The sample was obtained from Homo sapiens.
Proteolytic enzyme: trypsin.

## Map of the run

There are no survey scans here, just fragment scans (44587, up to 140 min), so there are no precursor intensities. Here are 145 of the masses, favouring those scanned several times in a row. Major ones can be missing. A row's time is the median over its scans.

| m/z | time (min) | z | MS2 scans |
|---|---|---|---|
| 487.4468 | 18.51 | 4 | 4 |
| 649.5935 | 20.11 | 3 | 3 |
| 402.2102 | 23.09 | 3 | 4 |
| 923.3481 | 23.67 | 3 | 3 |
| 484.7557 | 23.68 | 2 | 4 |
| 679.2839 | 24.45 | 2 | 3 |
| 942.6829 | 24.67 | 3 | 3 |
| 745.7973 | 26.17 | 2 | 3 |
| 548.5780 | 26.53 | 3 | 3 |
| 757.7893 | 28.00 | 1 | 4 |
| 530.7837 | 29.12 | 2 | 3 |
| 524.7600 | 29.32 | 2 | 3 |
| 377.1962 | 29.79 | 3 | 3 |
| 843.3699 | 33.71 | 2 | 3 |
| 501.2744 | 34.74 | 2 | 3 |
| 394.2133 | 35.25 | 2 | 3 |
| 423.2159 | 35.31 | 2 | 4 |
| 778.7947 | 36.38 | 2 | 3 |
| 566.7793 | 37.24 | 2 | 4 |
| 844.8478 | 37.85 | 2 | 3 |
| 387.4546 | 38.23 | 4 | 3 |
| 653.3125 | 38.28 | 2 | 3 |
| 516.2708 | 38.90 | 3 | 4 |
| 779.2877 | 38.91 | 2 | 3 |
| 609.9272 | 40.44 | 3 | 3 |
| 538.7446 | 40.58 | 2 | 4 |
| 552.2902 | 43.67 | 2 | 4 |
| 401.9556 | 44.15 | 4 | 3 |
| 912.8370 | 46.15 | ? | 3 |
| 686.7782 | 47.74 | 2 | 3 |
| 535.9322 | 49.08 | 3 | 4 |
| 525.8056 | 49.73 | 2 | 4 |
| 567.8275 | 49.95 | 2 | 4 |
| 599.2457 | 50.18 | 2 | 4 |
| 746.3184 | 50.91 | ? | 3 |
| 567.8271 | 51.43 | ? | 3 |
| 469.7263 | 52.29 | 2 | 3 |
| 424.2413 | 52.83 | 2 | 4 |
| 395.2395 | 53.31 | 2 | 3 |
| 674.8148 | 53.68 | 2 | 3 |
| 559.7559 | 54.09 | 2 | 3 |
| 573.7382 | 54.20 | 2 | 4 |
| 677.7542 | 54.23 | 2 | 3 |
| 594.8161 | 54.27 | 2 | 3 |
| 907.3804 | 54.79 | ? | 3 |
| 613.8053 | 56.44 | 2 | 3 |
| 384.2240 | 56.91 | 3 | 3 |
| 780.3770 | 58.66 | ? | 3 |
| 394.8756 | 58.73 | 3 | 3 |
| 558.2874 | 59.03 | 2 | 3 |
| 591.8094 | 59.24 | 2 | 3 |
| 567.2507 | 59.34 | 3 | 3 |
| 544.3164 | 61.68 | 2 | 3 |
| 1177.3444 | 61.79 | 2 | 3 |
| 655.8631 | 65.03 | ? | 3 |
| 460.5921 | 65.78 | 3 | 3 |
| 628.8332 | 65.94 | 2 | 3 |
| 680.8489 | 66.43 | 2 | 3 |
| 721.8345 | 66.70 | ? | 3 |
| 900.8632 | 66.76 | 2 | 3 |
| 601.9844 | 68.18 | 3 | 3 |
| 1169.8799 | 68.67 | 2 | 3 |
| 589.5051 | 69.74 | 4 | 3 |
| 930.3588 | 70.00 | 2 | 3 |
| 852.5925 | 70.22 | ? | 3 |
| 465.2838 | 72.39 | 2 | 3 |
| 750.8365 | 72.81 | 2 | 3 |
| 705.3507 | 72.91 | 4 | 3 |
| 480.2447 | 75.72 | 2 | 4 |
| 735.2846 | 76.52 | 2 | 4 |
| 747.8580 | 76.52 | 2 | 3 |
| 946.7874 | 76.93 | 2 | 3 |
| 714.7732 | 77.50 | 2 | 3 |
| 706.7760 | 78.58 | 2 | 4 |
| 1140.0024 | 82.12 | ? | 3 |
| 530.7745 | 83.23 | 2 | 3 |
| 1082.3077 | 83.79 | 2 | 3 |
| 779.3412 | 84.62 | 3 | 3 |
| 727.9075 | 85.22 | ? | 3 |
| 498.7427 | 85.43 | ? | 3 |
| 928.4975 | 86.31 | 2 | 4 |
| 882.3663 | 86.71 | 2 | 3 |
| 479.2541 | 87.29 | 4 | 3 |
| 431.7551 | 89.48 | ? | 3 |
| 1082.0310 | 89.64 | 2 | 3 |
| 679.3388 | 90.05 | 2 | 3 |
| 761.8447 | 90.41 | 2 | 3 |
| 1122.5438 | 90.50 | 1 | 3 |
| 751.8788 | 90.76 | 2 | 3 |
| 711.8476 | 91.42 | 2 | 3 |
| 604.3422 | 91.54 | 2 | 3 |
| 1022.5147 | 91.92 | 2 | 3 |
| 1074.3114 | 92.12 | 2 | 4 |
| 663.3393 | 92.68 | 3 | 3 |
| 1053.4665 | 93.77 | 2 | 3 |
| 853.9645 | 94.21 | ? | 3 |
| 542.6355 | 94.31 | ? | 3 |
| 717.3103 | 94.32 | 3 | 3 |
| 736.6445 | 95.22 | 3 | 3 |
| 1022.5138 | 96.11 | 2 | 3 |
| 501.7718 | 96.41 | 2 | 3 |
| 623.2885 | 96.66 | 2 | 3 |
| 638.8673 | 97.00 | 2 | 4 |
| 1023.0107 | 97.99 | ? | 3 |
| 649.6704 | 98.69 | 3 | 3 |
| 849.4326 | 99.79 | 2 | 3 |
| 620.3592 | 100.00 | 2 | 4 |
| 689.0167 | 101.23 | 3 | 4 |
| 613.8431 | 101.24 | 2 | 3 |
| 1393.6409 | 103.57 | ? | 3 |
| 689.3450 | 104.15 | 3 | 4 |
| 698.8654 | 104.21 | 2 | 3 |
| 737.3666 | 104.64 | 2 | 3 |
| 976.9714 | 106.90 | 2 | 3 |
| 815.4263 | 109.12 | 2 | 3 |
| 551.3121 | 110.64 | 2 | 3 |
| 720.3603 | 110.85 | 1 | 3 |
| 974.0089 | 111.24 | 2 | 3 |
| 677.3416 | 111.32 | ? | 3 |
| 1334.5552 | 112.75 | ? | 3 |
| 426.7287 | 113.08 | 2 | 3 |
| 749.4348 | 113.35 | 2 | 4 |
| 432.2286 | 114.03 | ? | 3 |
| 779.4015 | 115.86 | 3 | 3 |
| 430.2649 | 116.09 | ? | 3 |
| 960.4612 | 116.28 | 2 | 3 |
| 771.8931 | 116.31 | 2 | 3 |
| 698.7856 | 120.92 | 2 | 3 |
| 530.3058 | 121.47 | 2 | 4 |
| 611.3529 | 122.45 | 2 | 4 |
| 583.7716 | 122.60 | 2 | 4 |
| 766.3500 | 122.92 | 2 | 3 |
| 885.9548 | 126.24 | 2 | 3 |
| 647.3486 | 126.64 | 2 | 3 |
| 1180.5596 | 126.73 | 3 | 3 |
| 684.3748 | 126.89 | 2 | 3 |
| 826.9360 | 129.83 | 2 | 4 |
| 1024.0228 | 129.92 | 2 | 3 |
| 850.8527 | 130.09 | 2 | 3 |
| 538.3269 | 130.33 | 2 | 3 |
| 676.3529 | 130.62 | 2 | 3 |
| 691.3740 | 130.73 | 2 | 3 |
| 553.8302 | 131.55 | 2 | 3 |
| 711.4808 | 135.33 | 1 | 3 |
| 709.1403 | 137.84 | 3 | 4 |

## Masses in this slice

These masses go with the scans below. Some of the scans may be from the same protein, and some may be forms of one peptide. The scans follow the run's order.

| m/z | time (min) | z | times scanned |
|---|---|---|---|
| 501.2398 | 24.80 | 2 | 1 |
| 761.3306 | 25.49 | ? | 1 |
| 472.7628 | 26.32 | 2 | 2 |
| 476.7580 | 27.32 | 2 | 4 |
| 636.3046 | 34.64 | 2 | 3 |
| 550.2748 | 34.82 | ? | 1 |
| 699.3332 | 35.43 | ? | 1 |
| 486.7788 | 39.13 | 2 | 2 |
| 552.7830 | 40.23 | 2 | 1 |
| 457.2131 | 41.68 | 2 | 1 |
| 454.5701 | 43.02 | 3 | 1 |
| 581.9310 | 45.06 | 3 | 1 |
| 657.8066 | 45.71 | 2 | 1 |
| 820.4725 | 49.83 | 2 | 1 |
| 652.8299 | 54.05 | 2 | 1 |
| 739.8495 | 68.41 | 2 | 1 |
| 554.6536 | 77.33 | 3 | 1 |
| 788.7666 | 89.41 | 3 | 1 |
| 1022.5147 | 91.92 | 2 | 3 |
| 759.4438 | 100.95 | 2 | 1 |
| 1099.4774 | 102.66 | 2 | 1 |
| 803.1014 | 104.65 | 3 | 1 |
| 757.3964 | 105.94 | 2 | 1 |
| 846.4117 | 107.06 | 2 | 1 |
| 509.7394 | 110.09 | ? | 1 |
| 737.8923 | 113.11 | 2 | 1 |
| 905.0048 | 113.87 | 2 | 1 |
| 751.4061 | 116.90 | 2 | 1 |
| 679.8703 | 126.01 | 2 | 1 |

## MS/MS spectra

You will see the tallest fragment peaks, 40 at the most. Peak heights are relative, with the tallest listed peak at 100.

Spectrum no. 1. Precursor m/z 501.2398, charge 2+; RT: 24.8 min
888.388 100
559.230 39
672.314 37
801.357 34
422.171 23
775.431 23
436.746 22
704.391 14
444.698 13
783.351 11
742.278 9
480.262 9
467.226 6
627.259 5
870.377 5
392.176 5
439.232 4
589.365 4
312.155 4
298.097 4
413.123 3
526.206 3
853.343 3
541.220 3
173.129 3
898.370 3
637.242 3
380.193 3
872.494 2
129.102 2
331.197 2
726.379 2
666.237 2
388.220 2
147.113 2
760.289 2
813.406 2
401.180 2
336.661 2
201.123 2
Proposed peptide: LSELHC[Carbamidomethyl]DK - high, 99%
Source protein: Hemoglobin subunit beta (HBB, P68871) (or a close relative)
Annotation: 147.113 (y1+) | 422.171 (y3+) | 559.230 (y4+) | 672.314 (y5+) | 336.661 (y5++) | 801.357 (y6+) | 401.180 (y6++) | 888.388 (y7+) | 444.698 (y7++) | 201.123 (b2+) | 129.102 (y1-H2O+) | 541.220 (y4-H2O+) | 783.351 (y6-H2O+) | 392.176 (y6-H2O++) | 870.377 (y7-H2O+) | 312.155 (b3-H2O+) | 173.129 (a2+) | 298.097 (int HC[Carbamidomethyl]) | 380.193 (int ELH) | 413.123 (int HC[Carbamidomethyl]D) | 467.226 (int SELH) | 526.206 (int LHC[Carbamidomethyl]D)

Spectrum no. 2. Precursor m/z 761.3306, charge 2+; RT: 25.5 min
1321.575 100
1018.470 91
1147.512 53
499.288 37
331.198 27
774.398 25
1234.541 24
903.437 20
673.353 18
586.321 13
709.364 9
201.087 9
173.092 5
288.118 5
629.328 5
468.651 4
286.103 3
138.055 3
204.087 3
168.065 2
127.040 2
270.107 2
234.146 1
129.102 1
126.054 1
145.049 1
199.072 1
Proposed peptide: AESSEDETSSPAPSK - high, 99%
Source protein: Rab-interacting lysosomal protein (RILP, Q96NA2)
Annotation: 234.146 (y2+) | 331.198 (y3+) | 499.288 (y5+) | 586.321 (y6+) | 673.353 (y7+) | 774.398 (y8+) | 903.437 (y9+) | 1018.470 (y10+) | 1147.512 (y11+) | 1234.541 (y12+) | 1321.575 (y13+) | 201.087 (b2+) | 288.118 (b3+) | 129.102 (y1-H2O+) | 270.107 (b3-H2O+) | 173.092 (a2+)

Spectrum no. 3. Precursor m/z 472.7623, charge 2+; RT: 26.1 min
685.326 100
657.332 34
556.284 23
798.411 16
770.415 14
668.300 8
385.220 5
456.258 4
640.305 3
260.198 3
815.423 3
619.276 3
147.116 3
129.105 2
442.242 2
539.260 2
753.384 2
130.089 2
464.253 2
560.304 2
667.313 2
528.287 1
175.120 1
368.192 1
Proposed peptide: RLDGNEIK - high, 99%
Source protein: Fibromodulin (FMOD, Q06828) (or a close relative)
Annotation: 147.116 (y1+) | 260.198 (y2+) | 560.304 (y5+) | 385.220 (b3+) | 442.242 (b4+) | 556.284 (b5+) | 685.326 (b6+) | 798.411 (b7+) | 368.192 (b3-NH3+) | 539.260 (b5-NH3+) | 667.313 (b6-H2O+) | 668.300 (b6-NH3+) | 528.287 (a5+) | 657.332 (a6+) | 770.415 (a7+) | 464.253 (precursor-NH3++)

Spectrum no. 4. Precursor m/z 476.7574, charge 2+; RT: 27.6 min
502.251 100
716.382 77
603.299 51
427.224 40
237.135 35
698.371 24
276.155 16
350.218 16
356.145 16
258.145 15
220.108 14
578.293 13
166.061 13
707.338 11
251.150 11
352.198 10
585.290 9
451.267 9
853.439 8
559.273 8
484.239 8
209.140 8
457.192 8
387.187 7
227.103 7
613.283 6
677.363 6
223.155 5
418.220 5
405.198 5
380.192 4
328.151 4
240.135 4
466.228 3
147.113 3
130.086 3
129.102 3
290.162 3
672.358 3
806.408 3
Proposed peptide: VHLTPEEK - high, 99%
Source protein: Hemoglobin subunit beta (HBB, P68871) (or a close relative)
Annotation: 147.113 (y1+) | 276.155 (y2+) | 405.198 (y3+) | 502.251 (y4+) | 603.299 (y5+) | 716.382 (y6+) | 853.439 (y7+) | 427.224 (y7++) | 237.135 (b2+) | 350.218 (b3+) | 451.267 (b4+) | 677.363 (b6+) | 806.408 (b7+) | 129.102 (y1-H2O+) | 130.086 (y1-NH3+) | 258.145 (y2-H2O+) | 387.187 (y3-H2O+) | 484.239 (y4-H2O+) | 585.290 (y5-H2O+) | 698.371 (y6-H2O+) | 418.220 (y7-H2O++) | 209.140 (a2+) | 223.155 (int HL-CO) | 227.103 (int PE) | 251.150 (int HL) | 328.151 (int TPE) | 352.198 (int HLT) | 356.145 (int PEE) | 457.192 (int TPEE)

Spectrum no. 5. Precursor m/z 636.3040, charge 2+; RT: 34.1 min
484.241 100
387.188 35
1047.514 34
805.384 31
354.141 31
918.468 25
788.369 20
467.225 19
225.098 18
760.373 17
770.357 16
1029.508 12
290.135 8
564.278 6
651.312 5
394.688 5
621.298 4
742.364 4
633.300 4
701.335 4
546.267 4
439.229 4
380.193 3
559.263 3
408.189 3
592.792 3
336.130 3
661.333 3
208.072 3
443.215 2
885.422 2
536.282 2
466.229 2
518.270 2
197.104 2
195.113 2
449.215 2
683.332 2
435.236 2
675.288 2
Proposed peptide: SHELPSHPPPSS - high, 99%
Source protein: Alpha-hemoglobin-stabilizing protein (AHSP, Q9NZD4)
Annotation: 290.135 (y3+) | 387.188 (y4+) | 484.241 (y5+) | 621.298 (y6+) | 805.384 (y8+) | 918.468 (y9+) | 1047.514 (y10+) | 592.792 (y11++) | 225.098 (b2+) | 354.141 (b3+) | 467.225 (b4+) | 564.278 (b5+) | 651.312 (b6+) | 788.369 (b7+) | 394.688 (b7++) | 885.422 (b8+) | 443.215 (b8++) | 466.229 (y5-H2O+) | 1029.508 (y10-H2O+) | 336.130 (b3-H2O+) | 449.215 (b4-H2O+) | 546.267 (b5-H2O+) | 633.300 (b6-H2O+) | 770.357 (b7-H2O+) | 197.104 (a2+) | 439.229 (a4+) | 536.282 (a5+) | 760.373 (a7+) | 195.113 (int PP) | 380.193 (int HEL) | 435.236 (int LPSH)

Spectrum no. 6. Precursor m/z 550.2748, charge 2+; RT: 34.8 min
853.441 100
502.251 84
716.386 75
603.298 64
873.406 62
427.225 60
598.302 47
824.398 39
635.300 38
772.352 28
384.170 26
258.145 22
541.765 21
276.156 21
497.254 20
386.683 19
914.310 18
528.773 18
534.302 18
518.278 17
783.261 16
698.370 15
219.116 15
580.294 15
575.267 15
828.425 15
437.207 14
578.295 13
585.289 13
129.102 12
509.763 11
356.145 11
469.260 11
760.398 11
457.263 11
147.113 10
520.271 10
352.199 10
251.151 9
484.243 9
Compared with scan 4, the neutral mass is about 147.03 Da heavier. Recurring here: scan 4's y1+, y2+, y4+, y5+, y6+, y7+ and y7++. Moved by the same mass: scan 4's b2+ to 384.170 (b3+ here), b3+ to 497.254 (b4+ here), b4+ to 598.302 (b5+ here), b6+ to 824.398 (b7+ here).
Proposed peptide: M[Oxidation]VHLTPEEK - high, 99%
Source protein: Hemoglobin subunit beta (HBB, P68871) (or a close relative)
Annotation: 147.113 (y1+) | 276.156 (y2+) | 502.251 (y4+) | 603.298 (y5+) | 716.386 (y6+) | 853.441 (y7+) | 427.225 (y7++) | 384.170 (b3+) | 497.254 (b4+) | 598.302 (b5+) | 824.398 (b7+) | 129.102 (y1-H2O+) | 258.145 (y2-H2O+) | 484.243 (y4-H2O+) | 585.289 (y5-H2O+) | 698.370 (y6-H2O+) | 534.302 (b5-CH4SO+) | 580.294 (b5-H2O+) | 760.398 (b7-CH4SO+) | 219.116 (a2+) | 469.260 (a4+) | 518.278 (precursor-CH4SO++) | 541.765 (precursor-NH3++) | 251.151 (int HL) | 352.199 (int HLT) | 356.145 (int PEE)

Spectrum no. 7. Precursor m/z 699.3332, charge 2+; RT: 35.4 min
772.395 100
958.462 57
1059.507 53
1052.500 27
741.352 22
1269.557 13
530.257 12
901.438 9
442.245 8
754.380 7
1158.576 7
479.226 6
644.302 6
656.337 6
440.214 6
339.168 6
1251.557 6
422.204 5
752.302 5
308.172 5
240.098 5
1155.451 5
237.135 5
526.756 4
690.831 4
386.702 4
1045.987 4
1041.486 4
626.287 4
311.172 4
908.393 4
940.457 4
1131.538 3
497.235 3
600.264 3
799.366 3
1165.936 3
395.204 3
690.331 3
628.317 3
Proposed peptide: [Gln->pyro-Glu]-QQVTGEPQERDK - high, 99%
Source protein: Alpha-hemoglobin-stabilizing protein (AHSP, Q9NZD4)
Annotation: 772.395 (y6+) | 386.702 (y6++) | 901.438 (y7+) | 958.462 (y8+) | 1059.507 (y9+) | 530.257 (y9++) | 1158.576 (y10+) | 240.098 (b2+) | 339.168 (b3+) | 440.214 (b4+) | 497.235 (b5+) | 1251.557 (b11+) | 754.380 (y6-H2O+) | 940.457 (y8-H2O+) | 422.204 (b4-H2O+) | 479.226 (b5-H2O+) | 311.172 (a3+) | 690.331 (precursor-H2O++) | 626.287 (int PQERD) | 690.831 (precursor-H2O++ 13C)

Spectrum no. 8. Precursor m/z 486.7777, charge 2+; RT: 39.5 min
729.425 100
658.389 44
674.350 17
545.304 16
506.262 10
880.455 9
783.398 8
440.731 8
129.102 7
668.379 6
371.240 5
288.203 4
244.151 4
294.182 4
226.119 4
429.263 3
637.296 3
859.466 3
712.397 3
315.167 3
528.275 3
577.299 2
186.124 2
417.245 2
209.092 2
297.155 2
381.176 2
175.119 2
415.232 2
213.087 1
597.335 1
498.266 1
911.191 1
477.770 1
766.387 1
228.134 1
Proposed peptide: DKALQELR - high, 99%
Source protein: Alpha-hemoglobin-stabilizing protein (AHSP, Q9NZD4)
Annotation: 175.119 (y1+) | 288.203 (y2+) | 417.245 (y3+) | 545.304 (y4+) | 658.389 (y5+) | 729.425 (y6+) | 429.263 (y7++) | 315.167 (b3+) | 528.275 (y4-NH3+) | 712.397 (y6-NH3+) | 226.119 (b2-H2O+) | 297.155 (b3-H2O+) | 477.770 (precursor-H2O++)
Another precursor seems to contribute: IGKPAPDFK [z=2] - 294.182 (y2+) | 506.262 (y4+) | 577.299 (y5+) | 674.350 (y6+) | 859.466 (y8+)

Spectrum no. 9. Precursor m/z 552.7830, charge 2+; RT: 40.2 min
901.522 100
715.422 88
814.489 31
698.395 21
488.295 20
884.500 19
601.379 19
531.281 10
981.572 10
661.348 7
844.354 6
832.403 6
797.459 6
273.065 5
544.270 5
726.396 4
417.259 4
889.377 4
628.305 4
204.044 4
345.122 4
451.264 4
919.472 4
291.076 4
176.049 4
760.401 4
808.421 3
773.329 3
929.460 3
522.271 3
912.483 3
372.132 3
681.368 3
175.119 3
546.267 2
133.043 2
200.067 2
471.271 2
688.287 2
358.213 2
Proposed peptide: [Carbamyl]-C[Carbamidomethyl]SVNLANKR - fairly high, 90%
Source protein: Isoform 1 of Four and a half LIM domains protein 1 (FHL1, Q13642-1) (or a close relative)
Annotation: 175.119 (y1+) | 417.259 (y3+) | 488.295 (y4+) | 601.379 (y5+) | 715.422 (y6+) | 358.213 (y6++) | 814.489 (y7+) | 901.522 (y8+) | 451.264 (y8++) | 204.044 (b1+) | 291.076 (b2+) | 471.271 (y4-NH3+) | 698.395 (y6-NH3+) | 797.459 (y7-NH3+) | 884.500 (y8-NH3+) | 273.065 (b2-H2O+) | 372.132 (b3-H2O+) | 176.049 (a1+) | 544.270 (precursor-NH3++) | 133.043 (immonium C(cam))

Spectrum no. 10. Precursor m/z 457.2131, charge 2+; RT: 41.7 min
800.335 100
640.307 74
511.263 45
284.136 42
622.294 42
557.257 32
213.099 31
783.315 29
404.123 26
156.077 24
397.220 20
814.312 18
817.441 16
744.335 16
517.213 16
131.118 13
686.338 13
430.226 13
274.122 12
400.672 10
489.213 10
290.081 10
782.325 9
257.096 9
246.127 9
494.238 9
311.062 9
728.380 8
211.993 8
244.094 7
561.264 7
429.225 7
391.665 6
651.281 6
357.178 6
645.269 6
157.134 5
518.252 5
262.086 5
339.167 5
Proposed peptide: LC[Carbamidomethyl]ENIAGH - high, 99%
Source protein: Catalase (CAT, P04040)
Annotation: 156.077 (y1+) | 213.099 (y2+) | 284.136 (y3+) | 397.220 (y4+) | 511.263 (y5+) | 640.307 (y6+) | 800.335 (y7+) | 400.672 (y7++) | 274.122 (b2+) | 517.213 (b4+) | 494.238 (y5-NH3+) | 622.294 (y6-H2O+) | 782.325 (y7-H2O+) | 783.315 (y7-NH3+) | 391.665 (y7-H2O++) | 246.127 (a2+) | 489.213 (a4+) | 244.094 (int EN) | 262.086 (int C[Carbamidomethyl]E-CO) | 290.081 (int C[Carbamidomethyl]E) | 339.167 (int ENI-H2O) | 357.178 (int ENI) | 404.123 (int C[Carbamidomethyl]EN)

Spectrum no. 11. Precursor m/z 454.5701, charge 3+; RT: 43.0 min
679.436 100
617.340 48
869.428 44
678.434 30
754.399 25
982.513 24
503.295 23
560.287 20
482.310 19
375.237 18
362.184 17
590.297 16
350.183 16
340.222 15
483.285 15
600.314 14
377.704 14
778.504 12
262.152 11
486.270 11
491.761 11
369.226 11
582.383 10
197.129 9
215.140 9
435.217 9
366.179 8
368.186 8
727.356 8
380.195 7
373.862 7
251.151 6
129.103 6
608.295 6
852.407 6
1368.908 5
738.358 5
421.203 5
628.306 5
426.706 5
Proposed peptide: ELHLDHNQISR - high, 99%
Source protein: Fibromodulin (FMOD, Q06828)
Annotation: 262.152 (y2+) | 375.237 (y3+) | 503.295 (y4+) | 617.340 (y5+) | 754.399 (y6+) | 377.704 (y6++) | 869.428 (y7+) | 435.217 (y7++) | 982.513 (y8+) | 491.761 (y8++) | 560.287 (y9++) | 373.862 (y9+++) | 380.195 (b3+) | 486.270 (y4-NH3+) | 600.314 (y5-NH3+) | 852.407 (y7-NH3+) | 426.706 (y7-NH3++) | 362.184 (b3-H2O+) | 590.297 (b5-H2O+) | 727.356 (b6-H2O+) | 421.203 (b7-H2O++) | 215.140 (a2+) | 251.151 (int LH) | 366.179 (int HLD)

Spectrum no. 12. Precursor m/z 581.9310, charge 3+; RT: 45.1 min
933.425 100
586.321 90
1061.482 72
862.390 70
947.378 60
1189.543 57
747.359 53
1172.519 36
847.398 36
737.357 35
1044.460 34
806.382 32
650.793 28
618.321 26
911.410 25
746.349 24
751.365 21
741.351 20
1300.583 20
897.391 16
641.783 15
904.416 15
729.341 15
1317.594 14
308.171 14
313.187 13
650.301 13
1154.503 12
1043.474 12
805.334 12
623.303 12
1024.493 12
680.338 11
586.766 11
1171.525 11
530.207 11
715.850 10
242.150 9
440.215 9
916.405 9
Proposed peptide: GHIISDGGC[Carbamidomethyl]TC[Carbamidomethyl]PGDVAK - fairly high, 90%
Source protein: GMP reductase 1 (GMPR, P36959)
Annotation: 586.321 (y6+) | 746.349 (y7+) | 847.398 (y8+) | 308.171 (b3+) | 680.338 (b7+) | 737.357 (b8+) | 897.391 (b9+) | 440.215 (int PGDVA)

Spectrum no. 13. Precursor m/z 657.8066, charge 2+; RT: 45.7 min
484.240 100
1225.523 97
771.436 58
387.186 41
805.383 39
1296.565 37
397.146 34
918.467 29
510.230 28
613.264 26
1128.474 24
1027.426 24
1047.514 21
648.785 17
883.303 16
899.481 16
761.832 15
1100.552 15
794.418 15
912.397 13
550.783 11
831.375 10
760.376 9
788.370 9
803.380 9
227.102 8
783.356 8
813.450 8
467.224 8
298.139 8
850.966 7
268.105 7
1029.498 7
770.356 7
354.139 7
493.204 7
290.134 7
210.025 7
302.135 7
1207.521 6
Compared with scan 5, this peptide measures about 43.01 Da heavier. Shared peaks include scan 5's y3+, y4+, y5+, y8+, y9+ and y10+. Moved by the same mass: that scan's b2+ to 268.105, b3+ to 397.146, b4+ to 510.230, b7+ to 831.375.
Proposed peptide: [Carbamyl]-SHELPSHPPPSS - medium, 80%
Source protein: Alpha-hemoglobin-stabilizing protein (AHSP, Q9NZD4), if the peptide is right
Annotation: 290.134 (y3+) | 387.186 (y4+) | 484.240 (y5+) | 805.383 (y8+) | 918.467 (y9+) | 1047.514 (y10+) | 268.105 (b2+) | 397.146 (b3+) | 510.230 (b4+) | 831.375 (b7+) | 1029.498 (y10-H2O+) | 803.380 (a7+)

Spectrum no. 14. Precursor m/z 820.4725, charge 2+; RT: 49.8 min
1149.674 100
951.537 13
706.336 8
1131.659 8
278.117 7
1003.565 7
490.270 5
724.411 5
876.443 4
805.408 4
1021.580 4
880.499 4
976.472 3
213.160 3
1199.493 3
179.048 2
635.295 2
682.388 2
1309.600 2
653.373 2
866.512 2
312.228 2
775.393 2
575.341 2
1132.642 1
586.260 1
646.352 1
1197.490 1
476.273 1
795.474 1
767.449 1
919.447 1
Proposed peptide: AYQKVVAGVANALAHK - medium, 65%
Source protein: Hemoglobin subunit beta (HBB, P68871) (or a close relative), if the peptide is right
Annotation: 653.373 (y6+) | 724.411 (y7+) | 880.499 (y9+) | 951.537 (y10+) | 476.273 (y10++) | 1149.674 (y12+) | 575.341 (y12++) | 1132.642 (y12-NH3+)

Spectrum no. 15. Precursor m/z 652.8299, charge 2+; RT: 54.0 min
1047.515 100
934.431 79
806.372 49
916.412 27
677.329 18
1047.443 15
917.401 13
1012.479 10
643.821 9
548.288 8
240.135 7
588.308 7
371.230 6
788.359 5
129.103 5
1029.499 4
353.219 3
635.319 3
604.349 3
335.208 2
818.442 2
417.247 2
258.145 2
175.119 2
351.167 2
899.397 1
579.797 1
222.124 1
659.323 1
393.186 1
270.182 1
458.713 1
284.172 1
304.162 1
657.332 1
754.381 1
Proposed peptide: EKLQEEMLQ[Deamidated]R - high, 99%
Source protein: Vimentin (VIM, P08670)
Annotation: 175.119 (y1+) | 304.162 (y2+) | 417.247 (y3+) | 548.288 (y4+) | 677.329 (y5+) | 806.372 (y6+) | 934.431 (y7+) | 1047.515 (y8+) | 588.308 (y9++) | 258.145 (b2+) | 371.230 (b3+) | 659.323 (y5-H2O+) | 788.359 (y6-H2O+) | 917.401 (y7-NH3+) | 458.713 (y7-H2O++) | 1029.499 (y8-H2O+) | 579.797 (y9-NH3++) | 240.135 (b2-H2O+) | 353.219 (b3-H2O+) | 643.821 (precursor-H2O++)

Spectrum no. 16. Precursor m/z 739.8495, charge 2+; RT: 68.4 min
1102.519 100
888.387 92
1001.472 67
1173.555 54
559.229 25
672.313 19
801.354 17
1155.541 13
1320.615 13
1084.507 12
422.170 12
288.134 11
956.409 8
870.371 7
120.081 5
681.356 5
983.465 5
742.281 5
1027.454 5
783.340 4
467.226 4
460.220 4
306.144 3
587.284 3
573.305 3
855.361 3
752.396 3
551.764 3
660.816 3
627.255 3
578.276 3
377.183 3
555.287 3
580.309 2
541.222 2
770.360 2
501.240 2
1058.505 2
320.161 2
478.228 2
Relative to scan 1, this peptide measures about 477.22 Da heavier. The peaks in common include that scan's y3+, y4+, y5+, y6+ and y7+.
Proposed peptide: GTFATLSELHC[Carbamidomethyl]DK - high, 99%
Source protein: Hemoglobin subunit beta (HBB, P68871) (or a close relative)
Annotation: 422.170 (y3+) | 559.229 (y4+) | 672.313 (y5+) | 801.354 (y6+) | 888.387 (y7+) | 1001.472 (y8+) | 501.240 (y8++) | 1102.519 (y9+) | 551.764 (y9++) | 1173.555 (y10+) | 587.284 (y10++) | 1320.615 (y11+) | 660.816 (y11++) | 306.144 (b3+) | 377.183 (b4+) | 478.228 (b5+) | 541.222 (y4-H2O+) | 783.340 (y6-H2O+) | 870.371 (y7-H2O+) | 983.465 (y8-H2O+) | 1084.507 (y9-H2O+) | 1155.541 (y10-H2O+) | 578.276 (y10-H2O++) | 288.134 (b3-H2O+) | 460.220 (b5-H2O+) | 573.305 (b6-H2O+) | 320.161 (int TFA) | 467.226 (int SELH) | 120.081 (immonium F)

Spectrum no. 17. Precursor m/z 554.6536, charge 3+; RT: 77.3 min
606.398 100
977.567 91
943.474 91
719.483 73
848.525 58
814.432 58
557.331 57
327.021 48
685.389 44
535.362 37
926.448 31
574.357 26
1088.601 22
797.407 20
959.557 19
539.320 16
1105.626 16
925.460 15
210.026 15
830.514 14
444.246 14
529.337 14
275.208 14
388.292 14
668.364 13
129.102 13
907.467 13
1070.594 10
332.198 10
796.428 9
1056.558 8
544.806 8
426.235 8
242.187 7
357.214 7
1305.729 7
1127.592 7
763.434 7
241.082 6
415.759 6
Proposed peptide: KVESLQEEIAFLKK - high, 99%
Source protein: Vimentin (VIM, P08670)
Annotation: 275.208 (y2+) | 388.292 (y3+) | 535.362 (y4+) | 606.398 (y5+) | 719.483 (y6+) | 848.525 (y7+) | 977.567 (y8+) | 1105.626 (y9+) | 357.214 (b3+) | 444.246 (b4+) | 557.331 (b5+) | 685.389 (b6+) | 814.432 (b7+) | 943.474 (b8+) | 1056.558 (b9+) | 1127.592 (b10+) | 129.102 (y1-H2O+) | 830.514 (y7-H2O+) | 415.759 (y7-H2O++) | 959.557 (y8-H2O+) | 1088.601 (y9-NH3+) | 544.806 (y9-NH3++) | 426.235 (b4-H2O+) | 539.320 (b5-H2O+) | 668.364 (b6-NH3+) | 796.428 (b7-H2O+) | 797.407 (b7-NH3+) | 925.460 (b8-H2O+) | 926.448 (b8-NH3+) | 529.337 (a5+) | 242.187 (int LK) | 332.198 (int IAF)

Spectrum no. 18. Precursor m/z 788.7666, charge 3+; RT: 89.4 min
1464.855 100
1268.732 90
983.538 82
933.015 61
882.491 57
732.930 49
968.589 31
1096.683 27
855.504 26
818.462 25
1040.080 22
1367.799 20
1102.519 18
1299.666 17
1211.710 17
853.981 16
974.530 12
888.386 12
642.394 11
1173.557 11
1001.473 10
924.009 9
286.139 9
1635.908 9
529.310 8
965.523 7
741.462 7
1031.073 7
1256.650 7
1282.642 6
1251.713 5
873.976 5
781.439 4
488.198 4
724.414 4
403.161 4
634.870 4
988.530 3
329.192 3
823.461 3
Proposed peptide: ADVLTTGAGNPVGDKLNVITVGPR - high, 99%
Source protein: Catalase (CAT, P04040)
Annotation: 329.192 (y3+) | 529.310 (y5+) | 642.394 (y6+) | 741.462 (y7+) | 855.504 (y8+) | 968.589 (y9+) | 1096.683 (y10+) | 1211.710 (y11+) | 1268.732 (y12+) | 634.870 (y12++) | 1367.799 (y13+) | 1464.855 (y14+) | 732.930 (y14++) | 1635.908 (y16+) | 818.462 (y16++) | 853.981 (y17++) | 882.491 (y18++) | 933.015 (y19++) | 983.538 (y20++) | 1040.080 (y21++) | 286.139 (b3+) | 1251.713 (y12-NH3+) | 724.414 (y14-NH3++) | 781.439 (y15-NH3++) | 873.976 (y18-NH3++) | 924.009 (y19-H2O++) | 974.530 (y20-H2O++) | 1031.073 (y21-H2O++)

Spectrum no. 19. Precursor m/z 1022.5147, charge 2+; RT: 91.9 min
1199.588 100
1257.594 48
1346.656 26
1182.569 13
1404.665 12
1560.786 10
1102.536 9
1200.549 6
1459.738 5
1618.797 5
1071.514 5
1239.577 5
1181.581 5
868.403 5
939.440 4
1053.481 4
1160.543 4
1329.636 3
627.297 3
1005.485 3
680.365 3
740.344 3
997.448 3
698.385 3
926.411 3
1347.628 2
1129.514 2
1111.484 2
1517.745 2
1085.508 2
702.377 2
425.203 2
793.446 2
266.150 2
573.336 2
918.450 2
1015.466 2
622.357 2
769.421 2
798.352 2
Proposed peptide: AN[Deamidated]PTVTLFPPSSEELQANK - fairly high, 95%
Source protein: Immunoglobulin lambda-1 light chain (P0DOX8) (or a close relative)
Annotation: 573.336 (y5+) | 702.377 (y6+) | 918.450 (y8+) | 1005.485 (y9+) | 1102.536 (y10+) | 1199.588 (y11+) | 1346.656 (y12+) | 1459.738 (y13+) | 1560.786 (y14+) | 1085.508 (y10-NH3+) | 1181.581 (y11-H2O+) | 1182.569 (y11-NH3+) | 1329.636 (y12-NH3+) | 680.365 (b7-H2O+)

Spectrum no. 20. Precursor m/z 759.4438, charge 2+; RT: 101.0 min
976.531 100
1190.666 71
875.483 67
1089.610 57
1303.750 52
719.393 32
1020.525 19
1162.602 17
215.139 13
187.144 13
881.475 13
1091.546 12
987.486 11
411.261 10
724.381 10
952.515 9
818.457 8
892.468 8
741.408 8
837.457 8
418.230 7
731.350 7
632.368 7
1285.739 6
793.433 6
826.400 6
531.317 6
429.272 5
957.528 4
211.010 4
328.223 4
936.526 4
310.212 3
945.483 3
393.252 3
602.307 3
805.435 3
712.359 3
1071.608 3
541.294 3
Proposed peptide: TILTLTGVSTLGDVK - high, 99%
Source protein: Glycerol-3-phosphate phosphatase (PGP, A6NDG6)
Annotation: 418.230 (y4+) | 531.317 (y5+) | 632.368 (y6+) | 719.393 (y7+) | 818.457 (y8+) | 875.483 (y9+) | 976.531 (y10+) | 1089.610 (y11+) | 1190.666 (y12+) | 1303.750 (y13+) | 215.139 (b2+) | 328.223 (b3+) | 429.272 (b4+) | 1071.608 (y11-H2O+) | 1285.739 (y13-H2O+) | 310.212 (b3-H2O+) | 411.261 (b4-H2O+) | 187.144 (a2+)

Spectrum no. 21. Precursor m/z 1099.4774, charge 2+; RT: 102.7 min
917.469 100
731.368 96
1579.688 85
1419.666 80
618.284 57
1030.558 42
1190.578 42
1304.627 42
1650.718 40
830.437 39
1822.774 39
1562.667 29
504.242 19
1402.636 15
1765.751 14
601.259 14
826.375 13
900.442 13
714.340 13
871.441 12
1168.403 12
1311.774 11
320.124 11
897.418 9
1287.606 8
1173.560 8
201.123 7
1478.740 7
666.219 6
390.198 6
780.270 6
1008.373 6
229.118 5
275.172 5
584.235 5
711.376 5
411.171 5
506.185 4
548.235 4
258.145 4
Proposed peptide: DIFGDAC[Carbamidomethyl]DNC[Carbamidomethyl]LSVLNNDQK - high, 99%
Source protein: Thrombospondin-4 (THBS4, P35443)
Annotation: 275.172 (y2+) | 390.198 (y3+) | 504.242 (y4+) | 618.284 (y5+) | 731.368 (y6+) | 830.437 (y7+) | 917.469 (y8+) | 1030.558 (y9+) | 1190.578 (y10+) | 1304.627 (y11+) | 1419.666 (y12+) | 1579.688 (y13+) | 1650.718 (y14+) | 1765.751 (y15+) | 1822.774 (y16+) | 229.118 (b2+) | 548.235 (b5+) | 1008.373 (b9+) | 1168.403 (b10+) | 258.145 (y2-NH3+) | 714.340 (y6-NH3+) | 900.442 (y8-NH3+) | 1173.560 (y10-NH3+) | 1287.606 (y11-NH3+) | 1402.636 (y12-NH3+) | 601.259 (b6-H2O+) | 1562.667 (b14-H2O+) | 201.123 (a2+) | 320.124 (int FGD)

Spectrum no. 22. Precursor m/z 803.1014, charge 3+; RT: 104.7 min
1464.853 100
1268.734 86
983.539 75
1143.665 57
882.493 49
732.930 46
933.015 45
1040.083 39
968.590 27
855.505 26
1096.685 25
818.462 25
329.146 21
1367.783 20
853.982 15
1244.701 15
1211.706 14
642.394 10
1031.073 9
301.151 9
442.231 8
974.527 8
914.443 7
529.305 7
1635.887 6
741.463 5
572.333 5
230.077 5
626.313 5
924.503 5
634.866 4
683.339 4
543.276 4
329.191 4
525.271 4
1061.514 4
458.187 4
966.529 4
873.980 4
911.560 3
Against scan 18, this peptide measures about 43.00 Da heavier. The peaks in common include scan 18's y14+, y14++, y16++, y17++, y18++, y19++, y20++ and y21++. Shifted by that mass: that scan's b3+ to 329.146.
Proposed peptide: [Carbamyl]-ADVLTTGAGNPVGDKLNVITVGPR - fairly high, 85%
Source protein: Catalase (CAT, P04040)
Annotation: 329.191 (y3+) | 529.305 (y5+) | 642.394 (y6+) | 741.463 (y7+) | 855.505 (y8+) | 968.590 (y9+) | 1096.685 (y10+) | 1211.706 (y11+) | 1268.734 (y12+) | 634.866 (y12++) | 1464.853 (y14+) | 732.930 (y14++) | 818.462 (y16++) | 853.982 (y17++) | 882.493 (y18++) | 933.015 (y19++) | 983.539 (y20++) | 1040.083 (y21++) | 230.077 (b2+) | 329.146 (b3+) | 442.231 (b4+) | 543.276 (b5+) | 873.980 (y18-NH3++) | 924.503 (y19-NH3++) | 974.527 (y20-H2O++) | 1031.073 (y21-H2O++) | 525.271 (b5-H2O+) | 626.313 (b6-H2O+) | 683.339 (b7-H2O+) | 301.151 (a3+)

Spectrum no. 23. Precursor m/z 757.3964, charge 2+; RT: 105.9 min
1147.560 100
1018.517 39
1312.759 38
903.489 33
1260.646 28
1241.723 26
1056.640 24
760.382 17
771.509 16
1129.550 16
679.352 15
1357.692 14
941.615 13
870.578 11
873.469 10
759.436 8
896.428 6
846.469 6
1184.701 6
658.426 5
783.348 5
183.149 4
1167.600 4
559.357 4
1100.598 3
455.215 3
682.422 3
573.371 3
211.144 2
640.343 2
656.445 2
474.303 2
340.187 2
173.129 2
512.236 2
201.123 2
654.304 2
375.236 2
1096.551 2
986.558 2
Proposed peptide: [Carbamyl]-IPIEDGSGEVVLSR - fairly high, 90%
Source protein: Complement C3 (C3, P01024)
Annotation: 375.236 (y3+) | 474.303 (y4+) | 573.371 (y5+) | 759.436 (y7+) | 846.469 (y8+) | 903.489 (y9+) | 1018.517 (y10+) | 1147.560 (y11+) | 1260.646 (y12+) | 1357.692 (y13+) | 679.352 (y13++) | 1129.550 (y11-H2O+) | 173.129 (int LS-CO) | 183.149 (int PI-CO) | 201.123 (int LS) | 211.144 (int PI) | 340.187 (int PIE) | 455.215 (int PIED) | 512.236 (int PIEDG)

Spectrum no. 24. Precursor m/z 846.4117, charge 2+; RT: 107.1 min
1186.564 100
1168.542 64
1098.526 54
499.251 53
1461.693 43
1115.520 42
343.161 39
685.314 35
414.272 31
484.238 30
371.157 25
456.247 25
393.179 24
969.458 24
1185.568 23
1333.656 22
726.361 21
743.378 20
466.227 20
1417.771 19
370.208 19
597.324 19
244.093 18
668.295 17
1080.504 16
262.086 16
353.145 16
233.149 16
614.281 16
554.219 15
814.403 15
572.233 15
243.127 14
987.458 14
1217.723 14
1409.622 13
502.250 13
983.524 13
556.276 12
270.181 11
Proposed peptide: EATSILEENQALC[Carbamidomethyl]TI - fairly high, 90%
Source protein: Glutamate--cysteine ligase catalytic subunit (GCLC, P48506)
Annotation: 233.149 (y2+) | 393.179 (y3+) | 502.250 (b5+) | 987.458 (b9+) | 1115.520 (b10+) | 1186.564 (b11+) | 371.157 (b4-H2O+) | 484.238 (b5-H2O+) | 597.324 (b6-H2O+) | 726.361 (b7-H2O+) | 969.458 (b9-H2O+) | 1168.542 (b11-H2O+)

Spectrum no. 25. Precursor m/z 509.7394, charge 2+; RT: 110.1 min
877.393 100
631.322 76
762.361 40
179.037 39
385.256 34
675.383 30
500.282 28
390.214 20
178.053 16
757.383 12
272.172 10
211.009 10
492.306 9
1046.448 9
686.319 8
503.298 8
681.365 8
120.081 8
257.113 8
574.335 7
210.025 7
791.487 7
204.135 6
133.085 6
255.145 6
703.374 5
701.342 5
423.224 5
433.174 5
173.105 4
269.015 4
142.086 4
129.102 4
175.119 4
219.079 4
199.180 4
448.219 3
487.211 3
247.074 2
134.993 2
Proposed peptide: [Acetyl]-VDMMDLPR - high, 99%
Source protein: Replication protein A 14 kDa subunit (RPA3, P35244)
Annotation: 175.119 (y1+) | 272.172 (y2+) | 385.256 (y3+) | 500.282 (y4+) | 631.322 (y5+) | 762.361 (y6+) | 877.393 (y7+) | 142.086 (b1+) | 257.113 (b2+) | 255.145 (y2-NH3+) | 219.079 (int DM-CO) | 247.074 (int DM)

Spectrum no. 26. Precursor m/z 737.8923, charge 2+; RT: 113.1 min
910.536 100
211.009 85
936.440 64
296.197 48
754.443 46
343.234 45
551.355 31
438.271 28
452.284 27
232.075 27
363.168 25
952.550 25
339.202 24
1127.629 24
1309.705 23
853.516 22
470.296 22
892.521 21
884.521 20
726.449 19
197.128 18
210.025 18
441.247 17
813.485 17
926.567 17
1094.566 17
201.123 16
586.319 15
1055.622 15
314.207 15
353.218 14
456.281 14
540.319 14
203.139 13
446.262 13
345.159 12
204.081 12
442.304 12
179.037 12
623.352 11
Proposed peptide: ITVVGVGQVGMAC[Carbamidomethyl]AI - high, 99%
Source protein: L-lactate dehydrogenase B chain (LDHB, P07195)
Annotation: 203.139 (y2+) | 363.168 (y3+) | 314.207 (b3+) | 470.296 (b5+) | 754.443 (b8+) | 853.516 (b9+) | 910.536 (b10+) | 345.159 (y3-H2O+) | 197.128 (b2-H2O+) | 296.197 (b3-H2O+) | 452.284 (b5-H2O+) | 551.355 (b6-H2O+) | 892.521 (b10-H2O+) | 442.304 (a5+) | 726.449 (a8+)

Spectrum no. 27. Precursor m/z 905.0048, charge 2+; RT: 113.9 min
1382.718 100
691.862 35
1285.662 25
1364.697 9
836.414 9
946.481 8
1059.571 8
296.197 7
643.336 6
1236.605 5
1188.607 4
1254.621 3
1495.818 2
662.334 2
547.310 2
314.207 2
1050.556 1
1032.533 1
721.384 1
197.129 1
Proposed peptide: LTVLPPELGNLDLTGQ[Deamidated]K - fairly high, 90%
Source protein: Ras suppressor protein 1 (RSU1, Q15404)
Annotation: 547.310 (y5+) | 662.334 (y6+) | 946.481 (y9+) | 1059.571 (y10+) | 1188.607 (y11+) | 1285.662 (y12+) | 643.336 (y12++) | 1382.718 (y13+) | 691.862 (y13++) | 314.207 (b3+) | 1364.697 (y13-H2O+) | 197.129 (b2-H2O+) | 296.197 (b3-H2O+)

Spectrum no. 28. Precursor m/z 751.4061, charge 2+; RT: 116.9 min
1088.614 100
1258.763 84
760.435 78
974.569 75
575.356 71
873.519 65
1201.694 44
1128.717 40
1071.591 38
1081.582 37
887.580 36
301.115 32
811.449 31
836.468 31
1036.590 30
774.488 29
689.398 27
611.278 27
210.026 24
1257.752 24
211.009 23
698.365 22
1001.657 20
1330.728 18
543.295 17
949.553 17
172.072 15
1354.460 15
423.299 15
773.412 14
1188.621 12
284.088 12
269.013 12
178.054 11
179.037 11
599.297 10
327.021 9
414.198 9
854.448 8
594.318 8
Proposed peptide: [Carbamyl]-QELNTLANPFLAK - fairly high, 90%
Source protein: Alpha-hemoglobin-stabilizing protein (AHSP, Q9NZD4)
Annotation: 575.356 (y5+) | 689.398 (y6+) | 760.435 (y7+) | 873.519 (y8+) | 974.569 (y9+) | 1088.614 (y10+) | 1201.694 (y11+) | 1330.728 (y12+) | 172.072 (b1+) | 301.115 (b2+) | 414.198 (b3+) | 1071.591 (y10-NH3+) | 284.088 (b2-NH3+) | 611.278 (b5-H2O+)

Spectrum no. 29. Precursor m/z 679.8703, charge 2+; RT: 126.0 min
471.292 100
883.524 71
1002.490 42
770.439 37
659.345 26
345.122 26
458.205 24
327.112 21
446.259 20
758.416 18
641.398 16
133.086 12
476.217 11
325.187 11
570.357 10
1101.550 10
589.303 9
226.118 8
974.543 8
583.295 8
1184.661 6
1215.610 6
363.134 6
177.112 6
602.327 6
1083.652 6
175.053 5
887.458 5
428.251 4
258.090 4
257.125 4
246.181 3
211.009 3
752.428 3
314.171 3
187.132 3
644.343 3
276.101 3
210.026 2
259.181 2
Proposed peptide: [Carbamyl]-MTSILEAVPQVK - fairly high, 90%
Source protein: GMP reductase 1 (GMPR, P36959)
Annotation: 246.181 (y2+) | 471.292 (y4+) | 570.357 (y5+) | 641.398 (y6+) | 770.439 (y7+) | 883.524 (y8+) | 175.053 (b1+) | 276.101 (b2+) | 363.134 (b3+) | 476.217 (b4+) | 589.303 (b5+) | 752.428 (y7-H2O+) | 258.090 (b2-H2O+) | 345.122 (b3-H2O+) | 458.205 (b4-H2O+) | 226.118 (int PQ) | 314.171 (int LEA) | 325.187 (int VPQ)

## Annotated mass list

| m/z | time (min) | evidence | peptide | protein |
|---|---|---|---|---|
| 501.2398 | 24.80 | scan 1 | LSELHC[Carbamidomethyl]DK | HBB (or a close relative) |
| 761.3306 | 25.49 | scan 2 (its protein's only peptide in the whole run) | AESSEDETSSPAPSK | RILP (rests on one peptide) |
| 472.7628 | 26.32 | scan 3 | RLDGNEIK | FMOD (or a close relative) |
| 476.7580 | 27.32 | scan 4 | VHLTPEEK | HBB (or a close relative) |
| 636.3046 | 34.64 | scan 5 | SHELPSHPPPSS | AHSP |
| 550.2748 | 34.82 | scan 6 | M[Oxidation]VHLTPEEK | HBB (or a close relative) |
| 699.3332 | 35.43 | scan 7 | [Gln->pyro-Glu]-QQVTGEPQERDK | AHSP |
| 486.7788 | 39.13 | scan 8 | DKALQELR | AHSP |
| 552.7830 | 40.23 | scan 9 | [Carbamyl]-C[Carbamidomethyl]SVNLANKR | FHL1 (or a close relative) |
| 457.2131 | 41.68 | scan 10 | LC[Carbamidomethyl]ENIAGH | CAT |
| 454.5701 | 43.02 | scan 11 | ELHLDHNQISR | FMOD |
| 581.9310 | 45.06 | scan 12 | GHIISDGGC[Carbamidomethyl]TC[Carbamidomethyl]PGDVAK | GMPR |
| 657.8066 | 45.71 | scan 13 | [Carbamyl]-SHELPSHPPPSS (uncertain) | AHSP, if the peptide is right |
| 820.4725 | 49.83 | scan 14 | AYQKVVAGVANALAHK (uncertain) | HBB (or a close relative), if the peptide is right |
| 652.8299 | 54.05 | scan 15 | EKLQEEMLQ[Deamidated]R | VIM |
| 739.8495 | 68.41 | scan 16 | GTFATLSELHC[Carbamidomethyl]DK | HBB (or a close relative) |
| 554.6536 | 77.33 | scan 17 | KVESLQEEIAFLKK | VIM |
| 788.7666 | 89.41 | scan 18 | ADVLTTGAGNPVGDKLNVITVGPR | CAT |
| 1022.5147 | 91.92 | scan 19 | AN[Deamidated]PTVTLFPPSSEELQANK | Immunoglobulin lambda-1 light chain (P0DOX8) (or a close relative) |
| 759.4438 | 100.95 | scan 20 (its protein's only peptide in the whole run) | TILTLTGVSTLGDVK | PGP (rests on one peptide) |
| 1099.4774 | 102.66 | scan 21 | DIFGDAC[Carbamidomethyl]DNC[Carbamidomethyl]LSVLNNDQK | THBS4 |
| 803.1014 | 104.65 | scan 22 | [Carbamyl]-ADVLTTGAGNPVGDKLNVITVGPR | CAT |
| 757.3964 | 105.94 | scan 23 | [Carbamyl]-IPIEDGSGEVVLSR | C3 |
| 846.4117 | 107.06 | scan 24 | EATSILEENQALC[Carbamidomethyl]TI | GCLC |
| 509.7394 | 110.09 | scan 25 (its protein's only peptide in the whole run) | [Acetyl]-VDMMDLPR | RPA3 (rests on one peptide) |
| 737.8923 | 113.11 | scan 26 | ITVVGVGQVGMAC[Carbamidomethyl]AI | LDHB |
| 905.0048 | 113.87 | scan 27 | LTVLPPELGNLDLTGQ[Deamidated]K | RSU1 |
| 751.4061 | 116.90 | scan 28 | [Carbamyl]-QELNTLANPFLAK | AHSP |
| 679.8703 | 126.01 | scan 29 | [Carbamyl]-MTSILEAVPQVK | GMPR |

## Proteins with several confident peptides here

- Scans 1, 4, 6 and 16: 4 peptides of Hemoglobin subunit beta (HBB, P68871). These scans cover residues 1-9 and 84-96 of its 147 residues. 3 of the peptides could also come from a close relative. Scan 14 may belong here too.
- Scans 3 and 11: 2 peptides of Fibromodulin (FMOD, Q06828). These scans cover residues 180-190 and 349-356 of its 376 residues. 1 of the peptides could also come from a close relative.
- Scans 5, 7, 8 and 28: 4 peptides of Alpha-hemoglobin-stabilizing protein (AHSP, Q9NZD4). These scans cover residues 54-84 and 91-102 of its 102 residues. Scan 13 may belong here too.
- Scans 10, 18 and 22: 2 peptides of Catalase (CAT, P04040). These scans cover residues 24-47 and 459-466 of its 527 residues.
- Scans 12 and 29: 2 peptides of GMP reductase 1 (GMPR, P36959). These scans cover residues 113-124 and 214-230 of its 345 residues.
- Scans 15 and 17: 2 peptides of Vimentin (VIM, P08670). These scans cover residues 187-196 and 223-236 of its 466 residues.